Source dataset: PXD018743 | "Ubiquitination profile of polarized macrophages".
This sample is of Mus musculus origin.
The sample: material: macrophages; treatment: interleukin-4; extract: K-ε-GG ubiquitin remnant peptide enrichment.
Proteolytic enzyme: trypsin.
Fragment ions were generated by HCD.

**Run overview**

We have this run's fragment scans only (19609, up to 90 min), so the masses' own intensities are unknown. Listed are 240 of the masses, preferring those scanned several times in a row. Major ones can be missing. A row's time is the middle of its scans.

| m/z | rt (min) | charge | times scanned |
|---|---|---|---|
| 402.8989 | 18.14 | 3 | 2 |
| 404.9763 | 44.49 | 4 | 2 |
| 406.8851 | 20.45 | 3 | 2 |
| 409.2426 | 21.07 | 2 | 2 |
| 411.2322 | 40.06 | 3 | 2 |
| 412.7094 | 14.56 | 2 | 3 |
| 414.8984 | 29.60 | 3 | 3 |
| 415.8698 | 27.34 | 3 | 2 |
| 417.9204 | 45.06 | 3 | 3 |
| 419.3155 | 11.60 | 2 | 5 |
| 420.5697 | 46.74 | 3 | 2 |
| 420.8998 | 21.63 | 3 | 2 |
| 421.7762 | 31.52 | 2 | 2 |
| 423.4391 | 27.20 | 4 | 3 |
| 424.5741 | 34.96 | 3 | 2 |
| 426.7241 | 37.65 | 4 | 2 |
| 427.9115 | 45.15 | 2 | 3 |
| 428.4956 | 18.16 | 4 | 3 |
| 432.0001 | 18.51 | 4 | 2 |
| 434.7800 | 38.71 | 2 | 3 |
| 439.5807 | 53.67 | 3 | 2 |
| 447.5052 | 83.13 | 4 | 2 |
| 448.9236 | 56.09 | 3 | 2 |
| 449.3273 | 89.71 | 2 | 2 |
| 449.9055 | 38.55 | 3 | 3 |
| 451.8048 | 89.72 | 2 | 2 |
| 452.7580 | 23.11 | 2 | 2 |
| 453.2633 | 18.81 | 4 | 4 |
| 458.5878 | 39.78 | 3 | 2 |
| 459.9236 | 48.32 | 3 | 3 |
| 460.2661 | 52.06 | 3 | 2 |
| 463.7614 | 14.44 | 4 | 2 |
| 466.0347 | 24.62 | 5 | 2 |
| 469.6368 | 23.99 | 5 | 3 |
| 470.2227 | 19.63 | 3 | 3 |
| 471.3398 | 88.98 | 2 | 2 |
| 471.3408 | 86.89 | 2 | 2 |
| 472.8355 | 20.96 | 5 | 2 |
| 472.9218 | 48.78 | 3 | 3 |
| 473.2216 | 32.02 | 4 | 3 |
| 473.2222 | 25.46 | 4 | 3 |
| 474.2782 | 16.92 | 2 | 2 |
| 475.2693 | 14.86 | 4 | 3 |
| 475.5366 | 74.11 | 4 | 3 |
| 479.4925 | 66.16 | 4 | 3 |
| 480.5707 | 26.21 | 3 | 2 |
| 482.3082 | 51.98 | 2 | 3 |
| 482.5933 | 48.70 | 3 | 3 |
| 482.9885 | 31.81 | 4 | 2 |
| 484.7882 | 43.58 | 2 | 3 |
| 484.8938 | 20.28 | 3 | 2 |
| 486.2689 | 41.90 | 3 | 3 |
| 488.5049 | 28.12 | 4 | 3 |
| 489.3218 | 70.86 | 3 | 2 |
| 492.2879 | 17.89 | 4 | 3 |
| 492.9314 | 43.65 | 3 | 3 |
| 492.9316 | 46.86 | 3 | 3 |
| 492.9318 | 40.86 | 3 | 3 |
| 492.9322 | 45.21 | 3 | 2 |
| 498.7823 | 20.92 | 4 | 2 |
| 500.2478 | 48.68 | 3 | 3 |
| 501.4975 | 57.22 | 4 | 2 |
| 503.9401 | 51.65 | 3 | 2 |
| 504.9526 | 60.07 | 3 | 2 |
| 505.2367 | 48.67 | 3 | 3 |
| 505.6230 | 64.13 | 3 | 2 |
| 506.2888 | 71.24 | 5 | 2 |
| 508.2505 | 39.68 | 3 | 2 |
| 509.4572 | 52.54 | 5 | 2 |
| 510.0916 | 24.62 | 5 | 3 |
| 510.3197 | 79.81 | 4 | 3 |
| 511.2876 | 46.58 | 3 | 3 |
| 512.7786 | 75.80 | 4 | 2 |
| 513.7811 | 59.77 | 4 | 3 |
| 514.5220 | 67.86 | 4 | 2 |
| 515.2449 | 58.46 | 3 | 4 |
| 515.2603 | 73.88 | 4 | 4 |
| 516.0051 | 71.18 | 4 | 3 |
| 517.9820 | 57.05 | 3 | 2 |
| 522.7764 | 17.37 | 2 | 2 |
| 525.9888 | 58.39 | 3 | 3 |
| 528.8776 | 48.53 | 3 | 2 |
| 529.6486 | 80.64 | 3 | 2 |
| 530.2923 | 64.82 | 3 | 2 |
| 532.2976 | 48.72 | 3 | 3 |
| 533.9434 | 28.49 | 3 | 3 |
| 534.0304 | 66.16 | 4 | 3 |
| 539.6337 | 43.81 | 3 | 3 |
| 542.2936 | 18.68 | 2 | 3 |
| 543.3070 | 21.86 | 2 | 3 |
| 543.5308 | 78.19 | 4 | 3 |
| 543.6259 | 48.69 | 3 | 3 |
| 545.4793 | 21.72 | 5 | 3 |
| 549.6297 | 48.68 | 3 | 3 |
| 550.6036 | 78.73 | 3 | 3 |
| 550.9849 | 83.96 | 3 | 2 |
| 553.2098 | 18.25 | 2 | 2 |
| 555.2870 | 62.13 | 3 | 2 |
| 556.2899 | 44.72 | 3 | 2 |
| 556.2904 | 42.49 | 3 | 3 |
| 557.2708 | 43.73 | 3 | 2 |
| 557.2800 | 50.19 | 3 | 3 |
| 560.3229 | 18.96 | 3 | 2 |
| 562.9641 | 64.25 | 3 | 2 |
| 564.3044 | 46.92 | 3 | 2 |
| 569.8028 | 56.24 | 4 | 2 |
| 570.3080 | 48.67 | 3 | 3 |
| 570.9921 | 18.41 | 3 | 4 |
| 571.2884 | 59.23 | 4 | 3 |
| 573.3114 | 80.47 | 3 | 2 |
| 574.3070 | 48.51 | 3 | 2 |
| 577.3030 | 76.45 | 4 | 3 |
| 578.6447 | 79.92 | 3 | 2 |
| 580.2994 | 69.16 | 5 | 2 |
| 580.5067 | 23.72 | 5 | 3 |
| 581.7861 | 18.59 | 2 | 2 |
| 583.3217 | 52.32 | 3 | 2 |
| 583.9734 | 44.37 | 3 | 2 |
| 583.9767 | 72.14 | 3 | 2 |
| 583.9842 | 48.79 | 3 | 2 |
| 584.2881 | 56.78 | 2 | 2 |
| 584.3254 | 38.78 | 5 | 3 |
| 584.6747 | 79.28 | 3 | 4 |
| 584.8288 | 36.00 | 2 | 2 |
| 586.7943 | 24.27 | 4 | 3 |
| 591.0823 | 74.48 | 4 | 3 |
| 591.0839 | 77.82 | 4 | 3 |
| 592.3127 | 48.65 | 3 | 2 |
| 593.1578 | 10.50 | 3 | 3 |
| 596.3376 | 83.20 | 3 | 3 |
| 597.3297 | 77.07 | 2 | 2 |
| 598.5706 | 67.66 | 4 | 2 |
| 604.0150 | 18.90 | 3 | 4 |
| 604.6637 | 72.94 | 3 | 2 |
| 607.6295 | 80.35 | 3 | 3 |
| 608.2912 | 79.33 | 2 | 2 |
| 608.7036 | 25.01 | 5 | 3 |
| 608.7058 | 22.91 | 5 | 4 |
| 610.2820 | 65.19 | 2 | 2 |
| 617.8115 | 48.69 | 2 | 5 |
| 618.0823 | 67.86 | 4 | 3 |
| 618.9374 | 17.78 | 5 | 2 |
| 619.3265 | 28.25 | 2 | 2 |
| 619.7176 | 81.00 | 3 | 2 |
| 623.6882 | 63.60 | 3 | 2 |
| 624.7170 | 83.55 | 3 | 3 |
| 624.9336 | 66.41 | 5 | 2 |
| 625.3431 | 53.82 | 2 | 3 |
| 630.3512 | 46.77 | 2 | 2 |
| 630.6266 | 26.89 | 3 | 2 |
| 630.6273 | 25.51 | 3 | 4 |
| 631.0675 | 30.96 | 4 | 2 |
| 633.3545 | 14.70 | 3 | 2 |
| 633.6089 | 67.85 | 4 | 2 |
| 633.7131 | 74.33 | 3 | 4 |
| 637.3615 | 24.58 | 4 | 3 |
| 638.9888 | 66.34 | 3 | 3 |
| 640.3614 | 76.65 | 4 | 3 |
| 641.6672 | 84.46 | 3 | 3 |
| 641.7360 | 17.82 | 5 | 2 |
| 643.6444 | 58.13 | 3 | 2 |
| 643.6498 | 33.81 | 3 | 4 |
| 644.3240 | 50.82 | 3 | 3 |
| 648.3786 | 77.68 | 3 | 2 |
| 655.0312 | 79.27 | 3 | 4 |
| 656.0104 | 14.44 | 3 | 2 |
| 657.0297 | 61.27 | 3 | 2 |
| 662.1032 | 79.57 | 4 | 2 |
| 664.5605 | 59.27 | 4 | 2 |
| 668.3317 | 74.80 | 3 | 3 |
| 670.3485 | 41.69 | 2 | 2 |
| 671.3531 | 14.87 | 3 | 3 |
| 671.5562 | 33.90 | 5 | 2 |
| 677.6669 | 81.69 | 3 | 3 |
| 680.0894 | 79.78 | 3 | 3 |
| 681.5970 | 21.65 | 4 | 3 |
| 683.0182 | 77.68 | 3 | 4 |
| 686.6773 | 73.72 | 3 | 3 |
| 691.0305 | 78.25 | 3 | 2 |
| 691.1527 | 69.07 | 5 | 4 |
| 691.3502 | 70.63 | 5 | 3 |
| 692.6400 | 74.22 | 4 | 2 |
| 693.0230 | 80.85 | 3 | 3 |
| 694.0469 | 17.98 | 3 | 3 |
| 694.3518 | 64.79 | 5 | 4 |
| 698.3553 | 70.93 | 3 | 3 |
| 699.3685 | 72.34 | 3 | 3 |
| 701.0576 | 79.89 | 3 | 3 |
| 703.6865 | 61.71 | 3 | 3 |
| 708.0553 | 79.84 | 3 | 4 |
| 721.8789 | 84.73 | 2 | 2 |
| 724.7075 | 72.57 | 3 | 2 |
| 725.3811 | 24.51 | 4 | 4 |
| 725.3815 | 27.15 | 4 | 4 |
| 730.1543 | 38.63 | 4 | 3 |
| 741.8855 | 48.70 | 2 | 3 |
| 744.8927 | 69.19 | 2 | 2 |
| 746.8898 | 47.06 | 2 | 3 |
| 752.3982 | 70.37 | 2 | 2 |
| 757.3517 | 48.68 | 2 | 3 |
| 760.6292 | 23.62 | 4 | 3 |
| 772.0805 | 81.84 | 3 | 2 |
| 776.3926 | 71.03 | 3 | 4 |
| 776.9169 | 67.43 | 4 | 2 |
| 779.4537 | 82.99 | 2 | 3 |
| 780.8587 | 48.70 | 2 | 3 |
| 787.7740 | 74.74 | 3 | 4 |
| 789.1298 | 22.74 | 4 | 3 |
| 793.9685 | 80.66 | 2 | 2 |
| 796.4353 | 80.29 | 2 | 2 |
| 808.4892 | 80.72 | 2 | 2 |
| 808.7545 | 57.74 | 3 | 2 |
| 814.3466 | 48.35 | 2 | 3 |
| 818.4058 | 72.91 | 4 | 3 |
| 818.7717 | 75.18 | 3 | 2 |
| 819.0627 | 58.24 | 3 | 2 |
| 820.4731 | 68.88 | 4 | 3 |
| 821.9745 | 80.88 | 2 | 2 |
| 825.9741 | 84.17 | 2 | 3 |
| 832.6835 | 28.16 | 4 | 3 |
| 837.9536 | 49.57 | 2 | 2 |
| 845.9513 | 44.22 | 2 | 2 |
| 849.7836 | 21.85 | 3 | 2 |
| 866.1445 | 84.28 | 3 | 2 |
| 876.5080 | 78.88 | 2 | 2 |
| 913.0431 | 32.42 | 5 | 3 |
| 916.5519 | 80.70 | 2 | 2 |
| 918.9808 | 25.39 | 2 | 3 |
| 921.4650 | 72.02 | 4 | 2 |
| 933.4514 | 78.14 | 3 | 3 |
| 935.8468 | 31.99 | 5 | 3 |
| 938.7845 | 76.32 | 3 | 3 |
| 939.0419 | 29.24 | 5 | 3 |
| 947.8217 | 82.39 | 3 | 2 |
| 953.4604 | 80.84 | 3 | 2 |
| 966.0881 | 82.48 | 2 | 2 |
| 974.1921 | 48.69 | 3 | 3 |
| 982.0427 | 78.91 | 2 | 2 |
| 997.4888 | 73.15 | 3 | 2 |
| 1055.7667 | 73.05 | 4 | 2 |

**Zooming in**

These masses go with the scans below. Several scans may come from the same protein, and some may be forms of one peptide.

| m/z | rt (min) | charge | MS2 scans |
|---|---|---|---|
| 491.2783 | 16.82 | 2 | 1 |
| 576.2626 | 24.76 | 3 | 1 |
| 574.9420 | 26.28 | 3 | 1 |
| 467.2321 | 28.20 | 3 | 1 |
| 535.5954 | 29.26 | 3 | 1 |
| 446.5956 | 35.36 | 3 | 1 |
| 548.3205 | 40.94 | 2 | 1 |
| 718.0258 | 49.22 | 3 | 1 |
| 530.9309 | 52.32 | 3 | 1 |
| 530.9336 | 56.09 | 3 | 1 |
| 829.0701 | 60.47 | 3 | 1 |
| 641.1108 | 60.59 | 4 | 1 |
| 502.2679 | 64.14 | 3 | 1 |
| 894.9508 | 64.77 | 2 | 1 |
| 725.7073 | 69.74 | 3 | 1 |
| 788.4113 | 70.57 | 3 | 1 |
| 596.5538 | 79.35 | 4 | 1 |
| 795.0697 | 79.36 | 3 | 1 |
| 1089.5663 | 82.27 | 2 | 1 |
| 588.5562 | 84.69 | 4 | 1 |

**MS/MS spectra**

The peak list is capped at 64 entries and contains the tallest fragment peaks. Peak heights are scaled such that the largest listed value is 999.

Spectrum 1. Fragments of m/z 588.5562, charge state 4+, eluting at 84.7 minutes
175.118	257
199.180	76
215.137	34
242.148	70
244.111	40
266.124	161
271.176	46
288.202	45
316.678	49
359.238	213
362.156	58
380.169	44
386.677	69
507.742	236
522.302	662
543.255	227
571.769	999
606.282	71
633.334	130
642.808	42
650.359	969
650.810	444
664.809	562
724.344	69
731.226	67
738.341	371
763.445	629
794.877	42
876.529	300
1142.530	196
Best candidate: HQNPGHTLEAGWFLLQYALR [99%]
Protein: N-acylglucosamine 2-epimerase (Renbp, P82343)
Peak labels: 175.118 = y1; 215.137 = internal TL; 242.148 = internal LQ; 266.124 = b2; 271.176 = y2-NH3; 288.202 = y2; 359.238 = y3; 362.156 = b3-H2O; 380.169 = b3; 386.677 = b7 2+; 507.742 = b9 2+; 522.302 = y4; 543.255 = b10 2+; 571.769 = b11 2+; 633.334 = y5-NH3; 650.359 = y5; 664.809 = b12 2+; 738.341 = b13 2+; 763.445 = y6; 794.877 = b14 2+; 876.529 = y7; 1142.530 = b11

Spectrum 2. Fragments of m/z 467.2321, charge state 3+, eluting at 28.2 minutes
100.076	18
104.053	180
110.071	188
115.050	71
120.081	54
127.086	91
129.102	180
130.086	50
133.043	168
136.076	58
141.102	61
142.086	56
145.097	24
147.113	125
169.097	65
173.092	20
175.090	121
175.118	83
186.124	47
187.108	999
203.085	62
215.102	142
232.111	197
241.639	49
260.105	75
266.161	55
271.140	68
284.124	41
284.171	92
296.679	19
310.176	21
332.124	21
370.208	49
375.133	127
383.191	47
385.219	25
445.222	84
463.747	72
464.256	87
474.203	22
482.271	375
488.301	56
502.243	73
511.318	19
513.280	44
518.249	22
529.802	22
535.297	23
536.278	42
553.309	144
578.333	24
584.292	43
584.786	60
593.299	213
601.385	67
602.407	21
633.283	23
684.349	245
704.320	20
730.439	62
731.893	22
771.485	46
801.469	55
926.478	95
Best candidate: DVC(+57.02)VK(+114.04)MAPTHK [99%]
Protein: DnaJ heat shock protein family (Hsp40) member C13 (Dnajc13, D4AFX7)
Peak labels: 104.053 = immonium M; 110.071 = immonium H; 129.102 = y1-H2O; 130.086 = y1-NH3; 133.043 = immonium C(cam); 141.102 = internal AP-CO; 147.113 = y1; 169.097 = internal AP; 175.090 = internal MA-CO; 187.108 = a2; 203.085 = internal MA; 215.102 = b2; 232.111 = internal VC(+57.02)-CO; 241.639 = y4 2+; 260.105 = internal VC(+57.02); 266.161 = y2-H2O; 284.171 = y2; 375.133 = b3; 385.219 = y3; 445.222 = internal K(+114.04)MA; 463.747 = y7 2+; 474.203 = b4; 482.271 = y4; 502.243 = internal C(+57.02)VK(+114.04); 513.280 = y8 2+; 535.297 = y5-H2O; 536.278 = y5-NH3; 553.309 = y5; 584.292 = y9-H2O 2+; 584.786 = y9-NH3 2+; 593.299 = y9 2+; 633.283 = internal C(+57.02)VK(+114.04)M; 684.349 = y6

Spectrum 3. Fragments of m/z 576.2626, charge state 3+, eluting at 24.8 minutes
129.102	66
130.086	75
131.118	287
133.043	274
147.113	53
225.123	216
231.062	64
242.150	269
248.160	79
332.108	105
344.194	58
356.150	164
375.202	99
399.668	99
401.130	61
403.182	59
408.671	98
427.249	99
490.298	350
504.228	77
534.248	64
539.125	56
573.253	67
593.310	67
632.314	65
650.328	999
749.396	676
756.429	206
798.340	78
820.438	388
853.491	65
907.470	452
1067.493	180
Best candidate: LQDDTSC(+57.02)SAVC(+57.02)K(+114.04)TK [99%]
Protein: Tetraspanin-31 (Tspan31, Q9CQ88)
Peak labels: 129.102 = y1-H2O; 130.086 = y1-NH3; 133.043 = immonium C(cam); 147.113 = y1; 225.123 = b2-NH3; 231.062 = internal DD; 242.150 = b2; 248.160 = y2; 332.108 = internal DDT; 344.194 = internal K(+114.04)T; 375.202 = y5 2+; 490.298 = y3; 534.248 = y8 2+; 573.253 = b5; 632.314 = y4-H2O; 650.328 = y4; 749.396 = y5; 798.340 = y13-H2O 2+; 820.438 = y6; 907.470 = y7; 1067.493 = y8

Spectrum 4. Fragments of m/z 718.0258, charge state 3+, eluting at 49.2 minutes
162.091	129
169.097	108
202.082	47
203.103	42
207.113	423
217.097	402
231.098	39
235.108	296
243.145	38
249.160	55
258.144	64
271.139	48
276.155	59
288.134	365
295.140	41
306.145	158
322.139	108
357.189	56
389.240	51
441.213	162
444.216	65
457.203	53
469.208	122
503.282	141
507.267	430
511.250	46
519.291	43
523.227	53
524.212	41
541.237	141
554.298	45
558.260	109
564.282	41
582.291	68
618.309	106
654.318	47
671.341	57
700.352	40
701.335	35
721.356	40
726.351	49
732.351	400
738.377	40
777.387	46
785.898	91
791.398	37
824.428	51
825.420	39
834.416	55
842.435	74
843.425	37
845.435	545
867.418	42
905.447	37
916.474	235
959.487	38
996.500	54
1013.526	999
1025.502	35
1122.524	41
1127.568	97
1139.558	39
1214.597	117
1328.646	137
Best candidate: FSAYIK(+114.04)NSNPALNDNLEK [99%]
Protein: Chloride intracellular channel protein 1 (Clic1, Q9Z1Q5)
Peak labels: 169.097 = internal PA; 202.082 = internal NS; 207.113 = a2; 217.097 = b2-H2O; 235.108 = b2; 258.144 = y2-H2O; 276.155 = y2; 288.134 = b3-H2O; 306.145 = b3; 322.139 = internal SAY; 357.189 = internal K(+114.04)N; 389.240 = y3; 441.213 = a4; 444.216 = internal K(+114.04)NS; 457.203 = internal LNDN; 469.208 = b4; 503.282 = y4; 507.267 = y9 2+; 511.250 = internal PALND; 519.291 = internal YIK(+114.04); 554.298 = a5; 558.260 = internal K(+114.04)NSN; 564.282 = y10 2+; 582.291 = b5; 618.309 = y5; 654.318 = b11 2+; 732.351 = y6; 777.387 = y13-NH3 2+; 785.898 = y13 2+; 824.428 = b6; 842.435 = y14 2+; 845.435 = y7; 916.474 = y8; 959.487 = y16 2+; 996.500 = y9-NH3; 1013.526 = y9; 1025.502 = b8; 1122.524 = b9-NH3; 1127.568 = y10; 1139.558 = b9; 1214.597 = y11; 1328.646 = y12

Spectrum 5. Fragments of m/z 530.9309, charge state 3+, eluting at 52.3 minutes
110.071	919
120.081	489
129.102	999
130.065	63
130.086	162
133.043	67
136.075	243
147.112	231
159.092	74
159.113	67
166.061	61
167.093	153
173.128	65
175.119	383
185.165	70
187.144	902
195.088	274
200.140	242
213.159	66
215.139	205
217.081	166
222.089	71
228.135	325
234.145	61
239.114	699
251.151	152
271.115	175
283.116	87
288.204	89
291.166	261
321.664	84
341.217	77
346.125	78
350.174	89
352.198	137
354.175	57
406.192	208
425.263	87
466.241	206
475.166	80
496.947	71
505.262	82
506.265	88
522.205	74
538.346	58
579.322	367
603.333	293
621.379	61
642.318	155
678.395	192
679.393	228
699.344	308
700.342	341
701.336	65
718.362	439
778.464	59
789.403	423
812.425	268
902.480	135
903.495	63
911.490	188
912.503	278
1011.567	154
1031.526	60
Best candidate: TLTDEELADWK(+114.04)R [99%]
Protein: Signal transducer and activator of transcription 3 (Stat3, P42227)
Peak labels: 159.092 = immonium W; 175.119 = y1; 187.144 = a2; 215.139 = b2; 346.125 = internal TDE; 475.166 = internal TDEE; 603.333 = y3; 701.336 = y4-NH3; 718.362 = y4; 789.403 = y5; 902.480 = y6; 1031.526 = y7

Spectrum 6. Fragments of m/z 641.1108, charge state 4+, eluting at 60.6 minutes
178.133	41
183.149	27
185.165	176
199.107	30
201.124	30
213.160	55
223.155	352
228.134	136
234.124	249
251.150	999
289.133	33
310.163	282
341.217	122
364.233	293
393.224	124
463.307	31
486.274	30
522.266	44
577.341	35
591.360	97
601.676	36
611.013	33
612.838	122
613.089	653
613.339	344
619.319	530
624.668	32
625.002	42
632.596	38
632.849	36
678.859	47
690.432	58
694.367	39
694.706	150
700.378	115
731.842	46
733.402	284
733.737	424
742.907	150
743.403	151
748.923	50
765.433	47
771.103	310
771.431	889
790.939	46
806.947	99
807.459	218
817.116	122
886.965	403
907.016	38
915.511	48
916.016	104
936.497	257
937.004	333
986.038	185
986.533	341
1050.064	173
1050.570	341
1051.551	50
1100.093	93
Best candidate: LHIVQVVC(+57.02)KKYRGFTIPEAFR [99%]
Protein: Chloride intracellular channel protein 1 (Clic1, Q9Z1Q5)
Peak labels: 185.165 = internal IV-CO; 213.160 = internal IV; 223.155 = a2; 228.134 = internal VQ; 251.150 = b2; 289.133 = internal C(+57.02)K; 310.163 = y5 2+; 341.217 = internal IVQ; 364.233 = b3; 393.224 = y3; 463.307 = b4; 522.266 = y4; 591.360 = b5; 612.838 = y20 4+; 619.319 = y5; 624.668 = y15 3+; 625.002 = y15 3+ isotope; 678.859 = y11 2+; 690.432 = b6; 700.378 = y17 3+; 733.402 = y18 3+; 733.737 = y18 3+ isotope; 742.907 = y12 2+; 743.403 = y12 2+ isotope; 771.103 = y19 3+; 806.947 = y13 2+; 886.965 = y14 2+; 915.511 = b15 2+; 916.016 = b15 2+ isotope; 936.497 = y15 2+; 937.004 = y15 2+ isotope; 986.038 = y16 2+; 986.533 = y16 2+ isotope; 1050.064 = y17 2+; 1050.570 = y17 2+ isotope

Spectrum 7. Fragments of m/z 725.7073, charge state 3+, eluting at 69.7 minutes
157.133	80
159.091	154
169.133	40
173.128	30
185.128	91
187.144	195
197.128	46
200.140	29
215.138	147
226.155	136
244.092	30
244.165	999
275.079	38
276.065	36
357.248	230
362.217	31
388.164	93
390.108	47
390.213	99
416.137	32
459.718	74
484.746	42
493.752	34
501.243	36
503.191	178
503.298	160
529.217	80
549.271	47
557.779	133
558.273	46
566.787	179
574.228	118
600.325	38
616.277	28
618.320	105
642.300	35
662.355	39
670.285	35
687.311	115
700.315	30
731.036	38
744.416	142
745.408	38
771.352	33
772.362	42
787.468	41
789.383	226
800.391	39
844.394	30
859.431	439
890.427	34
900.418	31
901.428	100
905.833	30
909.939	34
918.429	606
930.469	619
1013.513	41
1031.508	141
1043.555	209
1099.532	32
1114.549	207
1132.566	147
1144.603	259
Best candidate: K(+114.04)FLDGNELTLADC(+57.02)NLLPK [99%]
Protein: Chloride intracellular channel protein 1 (Clic1, Q9Z1Q5)
Peak labels: 157.133 = internal LA-CO; 185.128 = internal LA; 187.144 = internal LT-CO; 197.128 = internal LT-H2O; 215.138 = internal LT; 226.155 = y2-H2O; 244.092 = internal NE; 244.165 = y2; 275.079 = internal C(+57.02)N; 276.065 = internal DC(+57.02); 357.248 = y3; 362.217 = a2; 388.164 = internal C(+57.02)NL; 390.108 = internal DC(+57.02)N; 390.213 = b2; 459.718 = b7 2+; 503.191 = internal DC(+57.02)NL; 503.298 = b3; 557.779 = b9-H2O 2+; 558.273 = b9-NH3 2+; 566.787 = b9 2+; 618.320 = b4; 772.362 = b6-NH3; 789.383 = b6; 844.394 = b14-H2O 2+; 859.431 = y7; 900.418 = b7-H2O; 901.428 = b15-NH3 2+; 909.939 = b15 2+; 918.429 = b7; 930.469 = y8; 1013.513 = b8-H2O; 1031.508 = b8; 1043.555 = y9; 1114.549 = b9-H2O; 1132.566 = b9; 1144.603 = y10

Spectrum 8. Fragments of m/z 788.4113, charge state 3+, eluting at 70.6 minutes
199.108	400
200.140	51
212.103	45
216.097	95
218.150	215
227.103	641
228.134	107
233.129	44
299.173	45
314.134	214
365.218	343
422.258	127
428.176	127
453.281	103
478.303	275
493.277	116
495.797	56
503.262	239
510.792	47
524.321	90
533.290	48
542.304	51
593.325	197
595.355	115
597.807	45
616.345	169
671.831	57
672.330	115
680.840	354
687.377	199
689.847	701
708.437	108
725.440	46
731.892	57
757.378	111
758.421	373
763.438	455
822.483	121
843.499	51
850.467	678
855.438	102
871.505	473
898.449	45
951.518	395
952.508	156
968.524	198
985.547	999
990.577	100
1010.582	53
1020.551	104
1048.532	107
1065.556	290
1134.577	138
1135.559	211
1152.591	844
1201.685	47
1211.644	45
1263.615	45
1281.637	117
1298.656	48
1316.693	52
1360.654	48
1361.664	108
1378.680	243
Best candidate: YPK(+114.04)LAALNPESNTSGLDIFAK [99%]
Protein: Chloride intracellular channel protein 1 (Clic1, Q9Z1Q5)
Peak labels: 199.108 = internal PE-CO; 200.140 = y2-H2O; 212.103 = internal NP; 216.097 = internal NT; 218.150 = y2; 227.103 = internal PE; 228.134 = internal LN; 233.129 = a2; 299.173 = internal ALN; 314.134 = internal PES; 365.218 = y3; 428.176 = internal NPES; 453.281 = internal PK(+114.04)L; 478.303 = y4; 493.277 = b8 2+; 503.262 = b3; 524.321 = internal PK(+114.04)LA; 593.325 = y5; 595.355 = internal PK(+114.04)LAA; 597.807 = b10-NH3 2+; 616.345 = b4; 680.840 = y13-H2O 2+; 687.377 = b5; 689.847 = y13 2+; 708.437 = internal PK(+114.04)LAAL; 758.421 = b6; 763.438 = y7; 850.467 = y8; 871.505 = b7; 951.518 = y9; 968.524 = b8-NH3; 985.547 = b8; 1048.532 = y10-NH3; 1065.556 = y10; 1134.577 = y11-H2O; 1135.559 = y11-NH3; 1152.591 = y11; 1211.644 = b10; 1263.615 = y12-H2O; 1281.637 = y12; 1361.664 = y13-NH3; 1378.680 = y13

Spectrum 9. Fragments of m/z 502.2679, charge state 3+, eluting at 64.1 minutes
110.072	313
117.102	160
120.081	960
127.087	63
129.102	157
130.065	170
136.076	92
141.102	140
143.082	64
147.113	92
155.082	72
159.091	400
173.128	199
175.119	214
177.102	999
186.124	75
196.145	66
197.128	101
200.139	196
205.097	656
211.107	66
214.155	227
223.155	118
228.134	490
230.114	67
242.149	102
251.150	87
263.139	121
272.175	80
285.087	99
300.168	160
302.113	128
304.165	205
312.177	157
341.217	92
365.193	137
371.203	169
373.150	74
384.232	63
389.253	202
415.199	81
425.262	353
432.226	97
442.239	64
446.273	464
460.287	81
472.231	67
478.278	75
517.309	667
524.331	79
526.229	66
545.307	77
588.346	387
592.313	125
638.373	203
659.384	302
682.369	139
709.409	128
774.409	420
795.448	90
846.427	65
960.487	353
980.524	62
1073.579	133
Best candidate: GFVQIWDAAAGK(+114.04)K [99%]
Protein: Fizzy-related protein homolog (Fzr1, Q9R1K5)
Peak labels: 120.081 = immonium F; 129.102 = y1-H2O; 143.082 = internal AA; 147.113 = y1; 159.091 = immonium W; 177.102 = a2; 200.139 = internal VQ-CO; 205.097 = b2; 214.155 = internal QI-CO; 228.134 = internal VQ; 242.149 = internal QI; 272.175 = internal IW-CO; 300.168 = internal IW; 302.113 = internal WD; 304.165 = b3; 341.217 = internal VQI; 371.203 = internal AGK(+114.04); 373.150 = internal WDA; 389.253 = y2; 415.199 = b4-NH3; 432.226 = b4; 442.239 = internal AAGK(+114.04); 446.273 = y3; 472.231 = y8-NH3 2+; 517.309 = y4; 545.307 = b5; 588.346 = y5; 592.313 = y10-H2O 2+; 659.384 = y6; 774.409 = y7; 960.487 = y8; 1073.579 = y9

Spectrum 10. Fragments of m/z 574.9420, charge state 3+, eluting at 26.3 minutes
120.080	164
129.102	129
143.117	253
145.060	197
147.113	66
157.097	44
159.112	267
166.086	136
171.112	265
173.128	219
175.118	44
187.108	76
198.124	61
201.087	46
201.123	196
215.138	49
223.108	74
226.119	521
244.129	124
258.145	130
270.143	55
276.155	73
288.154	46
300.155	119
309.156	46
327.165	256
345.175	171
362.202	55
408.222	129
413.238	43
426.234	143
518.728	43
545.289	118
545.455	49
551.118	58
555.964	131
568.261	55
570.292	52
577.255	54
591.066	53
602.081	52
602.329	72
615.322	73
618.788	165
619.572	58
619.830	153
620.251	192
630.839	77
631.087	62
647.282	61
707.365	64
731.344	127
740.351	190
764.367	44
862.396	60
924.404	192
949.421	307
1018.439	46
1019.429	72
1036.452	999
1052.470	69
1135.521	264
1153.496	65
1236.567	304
Best candidate: GSVGSVTVSSK(+114.04)DNDEK [99%]
Protein: Protein EFR3 homolog A (Efr3a, Q8BG67)
Peak labels: 129.102 = y1-H2O; 145.060 = b2; 147.113 = y1; 157.097 = internal VG; 159.112 = internal SV-CO; 173.128 = internal VT-CO; 187.108 = internal SV; 201.123 = internal VT; 226.119 = b3-H2O; 244.129 = b3; 258.145 = y2-H2O; 270.143 = internal SVT-H2O; 276.155 = y2; 288.154 = internal SVT; 345.175 = internal GSVT; 518.728 = y8 2+; 568.261 = y9 2+; 570.292 = b7-H2O; 618.788 = y10 2+; 620.251 = y5; 731.344 = y13-H2O 2+; 740.351 = y13 2+; 862.396 = y6; 949.421 = y7; 1018.439 = y8-H2O; 1019.429 = y8-NH3; 1036.452 = y8; 1135.521 = y9; 1236.567 = y10

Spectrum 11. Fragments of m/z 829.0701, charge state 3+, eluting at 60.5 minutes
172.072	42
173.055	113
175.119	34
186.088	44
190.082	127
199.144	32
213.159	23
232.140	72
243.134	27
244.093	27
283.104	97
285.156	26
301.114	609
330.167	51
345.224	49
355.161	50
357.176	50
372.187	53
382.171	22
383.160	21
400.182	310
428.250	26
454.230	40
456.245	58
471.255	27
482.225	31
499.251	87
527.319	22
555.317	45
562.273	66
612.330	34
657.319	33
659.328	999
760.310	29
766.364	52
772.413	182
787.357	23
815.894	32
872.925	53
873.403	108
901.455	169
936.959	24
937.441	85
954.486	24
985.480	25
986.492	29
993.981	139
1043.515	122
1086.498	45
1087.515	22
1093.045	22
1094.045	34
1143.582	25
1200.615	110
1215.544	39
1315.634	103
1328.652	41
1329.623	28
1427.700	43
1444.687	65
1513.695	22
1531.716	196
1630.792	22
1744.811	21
Best candidate: DGQVVLENVSEDGK(+114.04)ELPGC(+57.02)LGR [99%]
Protein: N-acylglucosamine 2-epimerase (Renbp, P82343)
Peak labels: 173.055 = b2; 175.119 = y1; 186.088 = internal GQ; 199.144 = internal VV; 213.159 = internal VL; 232.140 = y2; 243.134 = internal LE; 244.093 = internal EN; 283.104 = b3-H2O; 285.156 = internal GQV; 301.114 = b3; 330.167 = y6 2+; 345.224 = y3; 357.176 = internal LEN; 372.187 = a4; 382.171 = b4-H2O; 383.160 = b4-NH3; 400.182 = b4; 456.245 = internal VLEN; 471.255 = a5; 482.225 = b5-NH3; 499.251 = b5; 562.273 = y5; 612.330 = b6; 659.328 = y6; 766.364 = y13 2+; 772.413 = y7; 815.894 = y14 2+; 872.925 = y15 2+; 901.455 = y8; 937.441 = y16 2+; 954.486 = b9; 993.981 = y17 2+; 1043.515 = y18 2+; 1093.045 = y19 2+; 1143.582 = y9; 1200.615 = y10; 1315.634 = y11; 1444.687 = y12; 1513.695 = y13-H2O; 1531.716 = y13; 1630.792 = y14; 1744.811 = y15

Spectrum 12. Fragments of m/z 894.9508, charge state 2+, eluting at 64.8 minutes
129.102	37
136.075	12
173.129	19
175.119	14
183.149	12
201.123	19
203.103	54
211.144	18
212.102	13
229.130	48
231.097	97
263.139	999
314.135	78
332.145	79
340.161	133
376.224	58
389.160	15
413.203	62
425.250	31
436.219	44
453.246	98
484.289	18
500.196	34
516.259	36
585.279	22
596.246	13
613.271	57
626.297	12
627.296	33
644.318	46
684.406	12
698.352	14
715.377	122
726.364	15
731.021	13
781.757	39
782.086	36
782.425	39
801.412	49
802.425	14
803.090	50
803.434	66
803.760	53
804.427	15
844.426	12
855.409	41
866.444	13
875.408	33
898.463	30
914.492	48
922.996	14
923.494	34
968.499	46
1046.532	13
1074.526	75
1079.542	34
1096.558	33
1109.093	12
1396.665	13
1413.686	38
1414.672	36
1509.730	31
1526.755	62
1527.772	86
Best candidate: TETVQK(+114.04)LC(+57.02)PGGQLPF [99%]
Protein: Chloride intracellular channel protein 1 (Clic1, Q9Z1Q5)
Peak labels: 173.129 = internal TV-CO; 183.149 = internal LP-CO; 201.123 = internal TV; 203.103 = a2; 211.144 = internal LP; 212.102 = internal PGG; 231.097 = b2; 263.139 = y2; 314.135 = b3-H2O; 332.145 = b3; 340.161 = internal PGGQ; 376.224 = y3; 413.203 = b4-H2O; 453.246 = internal PGGQL; 484.289 = internal QK(+114.04)L; 516.259 = internal K(+114.04)LC(+57.02); 644.318 = internal QK(+114.04)LC(+57.02); 698.352 = y7-NH3; 715.377 = y7; 801.412 = b6; 844.426 = y14 2+; 875.408 = y8; 914.492 = b7; 1046.532 = a8; 1074.526 = b8; 1413.686 = b12; 1509.730 = b13-NH3; 1526.755 = b13

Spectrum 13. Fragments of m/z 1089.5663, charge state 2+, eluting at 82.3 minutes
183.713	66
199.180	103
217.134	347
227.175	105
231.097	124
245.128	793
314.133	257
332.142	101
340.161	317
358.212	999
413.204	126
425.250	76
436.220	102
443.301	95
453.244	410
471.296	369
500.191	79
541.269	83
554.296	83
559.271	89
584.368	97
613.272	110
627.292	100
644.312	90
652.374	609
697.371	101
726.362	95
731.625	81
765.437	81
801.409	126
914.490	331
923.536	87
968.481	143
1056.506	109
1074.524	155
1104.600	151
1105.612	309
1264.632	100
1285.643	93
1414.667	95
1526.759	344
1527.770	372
Against scan 12, the neutral mass is about 389.23 Da heavier. Recurring here: that scan's b2, b3, b6, b7, b8 and b13. Moved by the same mass: scan 12's y2 to 652.374 (y5 here), y7 to 1104.600 (y10 here), y8 to 1264.632 (y11 here).
Best candidate: TETVQK(+114.04)LC(+57.02)PGGQLPFLLY [90%]
Protein: Chloride intracellular channel protein 1 (Clic1, Q9Z1Q5)
Peak labels: 231.097 = b2; 314.133 = b3-H2O; 332.142 = b3; 340.161 = internal PGGQ; 358.212 = internal LPF; 413.204 = b4-H2O; 453.244 = internal PGGQL; 471.296 = internal LPFL; 541.269 = b5-H2O; 559.271 = b5; 652.374 = y5; 801.409 = b6; 914.490 = b7; 1056.506 = b8-H2O; 1074.524 = b8; 1104.600 = y10; 1264.632 = y11; 1526.759 = b13; 1527.770 = b13 isotope

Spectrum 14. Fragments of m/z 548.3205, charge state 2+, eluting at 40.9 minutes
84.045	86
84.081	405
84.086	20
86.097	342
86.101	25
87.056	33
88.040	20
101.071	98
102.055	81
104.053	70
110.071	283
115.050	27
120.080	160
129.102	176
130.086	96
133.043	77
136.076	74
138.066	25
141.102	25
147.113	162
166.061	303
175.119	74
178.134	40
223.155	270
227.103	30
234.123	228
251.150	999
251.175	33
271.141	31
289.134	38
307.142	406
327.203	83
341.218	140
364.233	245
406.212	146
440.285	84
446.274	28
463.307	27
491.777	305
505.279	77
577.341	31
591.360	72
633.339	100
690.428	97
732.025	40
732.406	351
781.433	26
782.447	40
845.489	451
Relative to scan 6, the neutral mass is about 1465.79 Da lighter. Recurring here: that scan's b2, b3, b4, b5 and b6.
Best candidate: LHIVQVVC(+57.02)K [99%]
Protein: Chloride intracellular channel protein 1 (Clic1, Q9Z1Q5)
Peak labels: 84.045 = immonium Q-NH3; 84.081 = immonium K-NH3; 86.097 = immonium L/I; 101.071 = immonium Q; 110.071 = immonium H; 129.102 = y1-H2O; 130.086 = y1-NH3; 133.043 = immonium C(cam); 147.113 = y1; 223.155 = a2; 251.150 = b2; 289.134 = y2-H2O; 307.142 = y2; 327.203 = internal VQV; 341.218 = internal IVQ; 364.233 = b3; 406.212 = y3; 440.285 = internal IVQV; 463.307 = b4; 491.777 = y8 2+; 505.279 = y4; 591.360 = b5; 633.339 = y5; 690.428 = b6; 732.406 = y6; 845.489 = y7

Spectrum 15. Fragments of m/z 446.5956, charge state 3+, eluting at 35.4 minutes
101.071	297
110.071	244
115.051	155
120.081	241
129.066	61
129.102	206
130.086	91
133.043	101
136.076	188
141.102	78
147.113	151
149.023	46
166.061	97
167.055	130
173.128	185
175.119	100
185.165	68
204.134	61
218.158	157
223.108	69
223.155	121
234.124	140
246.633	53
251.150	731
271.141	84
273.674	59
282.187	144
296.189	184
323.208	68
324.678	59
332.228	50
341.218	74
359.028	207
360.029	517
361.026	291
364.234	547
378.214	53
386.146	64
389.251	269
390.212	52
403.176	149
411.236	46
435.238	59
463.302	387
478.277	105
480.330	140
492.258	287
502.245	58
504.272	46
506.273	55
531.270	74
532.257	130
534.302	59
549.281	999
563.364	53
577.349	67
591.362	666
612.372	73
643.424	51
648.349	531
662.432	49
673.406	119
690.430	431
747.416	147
Against scan 14, this peptide measures about 242.14 Da heavier. The peaks in common include scan 14's b2, b3, b4, b5, b6 and y1. Shifted by that mass: scan 14's y2 to 549.281 (y3 here), y3 to 648.349 (y4 here), y4 to 747.416 (y5 here).
Best candidate: LHIVQVVC(+57.02)K(+114.04)K [99%]
Protein: Chloride intracellular channel protein 1 (Clic1, Q9Z1Q5)
Peak labels: 101.071 = immonium Q; 110.071 = immonium H; 129.102 = y1-H2O; 130.086 = y1-NH3; 133.043 = immonium C(cam); 147.113 = y1; 223.155 = a2; 251.150 = b2; 324.678 = y4 2+; 341.218 = internal IVQ; 364.234 = b3; 389.251 = y2; 403.176 = internal C(+57.02)K(+114.04); 463.302 = b4; 478.277 = internal HIVQ; 502.245 = internal VC(+57.02)K(+114.04); 531.270 = y3-H2O; 532.257 = y3-NH3; 549.281 = y3; 563.364 = a5; 591.362 = b5; 648.349 = y4; 662.432 = a6; 673.406 = b6-NH3; 690.430 = b6; 747.416 = y5

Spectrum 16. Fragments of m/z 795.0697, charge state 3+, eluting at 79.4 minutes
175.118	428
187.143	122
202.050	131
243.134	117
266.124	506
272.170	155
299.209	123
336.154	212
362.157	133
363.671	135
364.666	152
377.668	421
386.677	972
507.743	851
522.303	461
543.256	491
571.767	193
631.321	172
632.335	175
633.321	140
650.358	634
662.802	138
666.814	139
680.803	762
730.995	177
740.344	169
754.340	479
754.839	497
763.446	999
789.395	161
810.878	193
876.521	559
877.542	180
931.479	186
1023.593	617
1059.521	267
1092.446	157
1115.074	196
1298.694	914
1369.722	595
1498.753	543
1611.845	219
Compared with scan 1, the neutral mass is about 31.99 Da heavier. The peaks in common include scan 1's b9 2+, b10 2+, b11 2+, y1, y4, y5, y6 and y7. Shifted by that mass, divided by the ion's charge: scan 1's b12 2+ to 680.803, b13 2+ to 754.340, b14 2+ to 810.878.
Best candidate: HQNPGHTLEAGW(+31.99)FLLQYALR [90%]
Protein: N-acylglucosamine 2-epimerase (Renbp, P82343)
Peak labels: 175.118 = y1; 243.134 = internal LE; 266.124 = b2; 336.154 = b6 2+; 362.157 = b3-H2O; 377.668 = b7-H2O 2+; 386.677 = b7 2+; 507.743 = b9 2+; 522.303 = y4; 543.256 = b10 2+; 571.767 = b11 2+; 650.358 = y5; 680.803 = b12 2+; 754.340 = b13 2+; 754.839 = b13 2+ isotope; 763.446 = y6; 789.395 = parent-NH3 3+; 810.878 = b14 2+; 876.521 = y7; 1023.593 = y8; 1298.694 = y10; 1369.722 = y11; 1498.753 = y12; 1611.845 = y13

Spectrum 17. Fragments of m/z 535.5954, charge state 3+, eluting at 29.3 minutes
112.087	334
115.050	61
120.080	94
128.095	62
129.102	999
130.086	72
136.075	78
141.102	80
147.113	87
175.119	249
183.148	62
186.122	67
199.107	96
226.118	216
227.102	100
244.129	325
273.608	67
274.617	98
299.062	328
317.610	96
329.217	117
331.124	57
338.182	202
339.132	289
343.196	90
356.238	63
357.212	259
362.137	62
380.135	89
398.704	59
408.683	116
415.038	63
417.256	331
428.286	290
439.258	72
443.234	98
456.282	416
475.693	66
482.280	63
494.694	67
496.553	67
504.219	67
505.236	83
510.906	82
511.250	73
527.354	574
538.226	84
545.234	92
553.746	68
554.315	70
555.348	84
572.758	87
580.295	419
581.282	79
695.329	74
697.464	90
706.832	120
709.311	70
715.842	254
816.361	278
Best candidate: unassigned

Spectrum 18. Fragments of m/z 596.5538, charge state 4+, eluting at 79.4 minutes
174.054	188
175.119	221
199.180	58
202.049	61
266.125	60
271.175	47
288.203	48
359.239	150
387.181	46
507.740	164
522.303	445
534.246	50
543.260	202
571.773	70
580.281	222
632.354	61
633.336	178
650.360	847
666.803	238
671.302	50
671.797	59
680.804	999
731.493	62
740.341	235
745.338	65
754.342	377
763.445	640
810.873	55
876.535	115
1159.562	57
The same neutral mass as scan 16, at another charge and at about the same time. Recurring here: scan 16's b12 2+, b13 2+, b14 2+, y1, y4, y5, y6 and y7.
Best candidate: HQNPGHTLEAGW(+31.99)FLLQYALR [90%]
Protein: N-acylglucosamine 2-epimerase (Renbp, P82343)
Peak labels: 175.119 = y1; 266.125 = b2; 271.175 = y2-NH3; 288.203 = y2; 359.239 = y3; 507.740 = b9 2+; 522.303 = y4; 534.246 = b5; 543.260 = b10 2+; 571.773 = b11 2+; 633.336 = y5-NH3; 650.360 = y5; 671.302 = b6; 671.797 = b12-H2O 2+; 680.804 = b12 2+; 745.338 = b13-H2O 2+; 754.342 = b13 2+; 763.445 = y6; 810.873 = b14 2+; 876.535 = y7

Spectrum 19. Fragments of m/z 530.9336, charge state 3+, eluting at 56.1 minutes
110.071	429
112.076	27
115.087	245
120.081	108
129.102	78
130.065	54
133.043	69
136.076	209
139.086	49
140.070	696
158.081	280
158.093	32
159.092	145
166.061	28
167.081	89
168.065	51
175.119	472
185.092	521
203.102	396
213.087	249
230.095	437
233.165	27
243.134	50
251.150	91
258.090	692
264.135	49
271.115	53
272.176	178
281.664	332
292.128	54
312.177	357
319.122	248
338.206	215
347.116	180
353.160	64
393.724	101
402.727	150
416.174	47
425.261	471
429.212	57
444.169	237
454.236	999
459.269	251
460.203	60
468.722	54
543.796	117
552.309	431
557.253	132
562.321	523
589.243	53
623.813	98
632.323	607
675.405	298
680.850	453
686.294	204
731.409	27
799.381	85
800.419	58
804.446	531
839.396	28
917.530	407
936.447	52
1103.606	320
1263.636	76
Best candidate: ETPC(+57.02)WIEIHLHR [99%]
Protein: Mothers against decapentaplegic homolog 4 (Smad4, P97471)
Peak labels: 110.071 = immonium H; 133.043 = immonium C(cam); 158.093 = y1-NH3; 159.092 = immonium W; 175.119 = y1; 203.102 = a2; 213.087 = b2-H2O; 230.095 = internal PC(+57.02)-CO; 243.134 = internal IE; 251.150 = internal IH; 258.090 = internal PC(+57.02); 281.664 = y4 2+; 312.177 = y2; 319.122 = internal C(+57.02)W-CO; 338.206 = y5 2+; 347.116 = internal C(+57.02)W; 393.724 = y6-H2O 2+; 402.727 = y6 2+; 425.261 = y3; 429.212 = internal WIE; 444.169 = internal PC(+57.02)W; 454.236 = y10 3+; 459.269 = y7 2+; 460.203 = internal C(+57.02)WI; 543.796 = y8-NH3 2+; 552.309 = y8 2+; 557.253 = internal PC(+57.02)WI; 562.321 = y4; 589.243 = internal C(+57.02)WIE; 623.813 = y9-NH3 2+; 632.323 = y9 2+; 675.405 = y5; 680.850 = y10 2+; 686.294 = internal PC(+57.02)WIE; 799.381 = internal PC(+57.02)WIEI; 804.446 = y6; 917.530 = y7; 1103.606 = y8; 1263.636 = y9

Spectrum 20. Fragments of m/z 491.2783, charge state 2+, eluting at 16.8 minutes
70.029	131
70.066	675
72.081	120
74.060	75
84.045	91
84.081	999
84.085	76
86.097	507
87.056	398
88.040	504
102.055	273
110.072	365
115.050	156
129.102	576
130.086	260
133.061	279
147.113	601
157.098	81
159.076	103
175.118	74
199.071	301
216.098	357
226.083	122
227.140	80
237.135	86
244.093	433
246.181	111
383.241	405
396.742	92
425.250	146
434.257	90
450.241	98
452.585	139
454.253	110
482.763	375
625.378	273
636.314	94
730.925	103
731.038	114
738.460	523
Best candidate: NELK(+114.04)HVK [99%]
Protein: Mothers against decapentaplegic homolog 4 (Smad4, P97471)
Peak labels: 72.081 = immonium V; 84.045 = immonium E-H2O; 84.081 = immonium K-NH3; 86.097 = immonium L/I; 87.056 = a1; 102.055 = immonium E; 110.072 = immonium H; 129.102 = y1-H2O; 130.086 = y1-NH3; 147.113 = y1; 216.098 = a2; 226.083 = b2-H2O; 237.135 = internal HV; 244.093 = b2; 246.181 = y2; 383.241 = y3; 425.250 = y6-H2O 2+; 434.257 = y6 2+; 482.763 = parent-NH3 2+; 625.378 = y4; 738.460 = y5

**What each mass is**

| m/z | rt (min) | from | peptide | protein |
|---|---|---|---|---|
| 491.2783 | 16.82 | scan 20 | NELK(+114.04)HVK | Smad4 |
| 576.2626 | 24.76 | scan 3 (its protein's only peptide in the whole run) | LQDDTSC(+57.02)SAVC(+57.02)K(+114.04)TK | Tspan31 (rests on one peptide) |
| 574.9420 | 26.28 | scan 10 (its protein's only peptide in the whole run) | GSVGSVTVSSK(+114.04)DNDEK | Efr3a (rests on one peptide) |
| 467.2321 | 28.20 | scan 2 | DVC(+57.02)VK(+114.04)MAPTHK | Dnajc13 |
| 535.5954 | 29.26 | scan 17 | not assigned | - |
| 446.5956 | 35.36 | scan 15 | LHIVQVVC(+57.02)K(+114.04)K | Clic1 |
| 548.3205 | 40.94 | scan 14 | LHIVQVVC(+57.02)K | Clic1 |
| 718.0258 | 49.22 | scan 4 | FSAYIK(+114.04)NSNPALNDNLEK | Clic1 |
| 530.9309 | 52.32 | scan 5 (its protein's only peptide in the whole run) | TLTDEELADWK(+114.04)R | Stat3 (rests on one peptide) |
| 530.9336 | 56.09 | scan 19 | ETPC(+57.02)WIEIHLHR | Smad4 |
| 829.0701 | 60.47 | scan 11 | DGQVVLENVSEDGK(+114.04)ELPGC(+57.02)LGR | Renbp |
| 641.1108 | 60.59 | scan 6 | LHIVQVVC(+57.02)KKYRGFTIPEAFR | Clic1 |
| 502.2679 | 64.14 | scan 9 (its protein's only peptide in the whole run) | GFVQIWDAAAGK(+114.04)K | Fzr1 (rests on one peptide) |
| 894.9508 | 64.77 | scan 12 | TETVQK(+114.04)LC(+57.02)PGGQLPF | Clic1 |
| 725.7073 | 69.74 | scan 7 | K(+114.04)FLDGNELTLADC(+57.02)NLLPK | Clic1 |
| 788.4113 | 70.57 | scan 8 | YPK(+114.04)LAALNPESNTSGLDIFAK | Clic1 |
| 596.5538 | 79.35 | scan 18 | HQNPGHTLEAGW(+31.99)FLLQYALR | Renbp |
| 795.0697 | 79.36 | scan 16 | HQNPGHTLEAGW(+31.99)FLLQYALR | Renbp |
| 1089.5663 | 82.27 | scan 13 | TETVQK(+114.04)LC(+57.02)PGGQLPFLLY | Clic1 |
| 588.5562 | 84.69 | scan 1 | HQNPGHTLEAGWFLLQYALR | Renbp |

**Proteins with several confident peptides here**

- Scans 1, 11, 16 and 18: 2 peptides of N-acylglucosamine 2-epimerase (Renbp, P82343). These scans cover residues 221-262 of its 419 residues.
- Scans 4, 6, 7, 8, 12, 13, 14 and 15: 8 peptides of Chloride intracellular channel protein 1 (Clic1, Q9Z1Q5). These scans cover residues 52-69, 93-131 and 166-204 of its 241 residues.
- Scans 19 and 20: 2 peptides of Mothers against decapentaplegic homolog 4 (Smad4, P97471). These scans cover residues 107-113 and 519-530 of its 551 residues.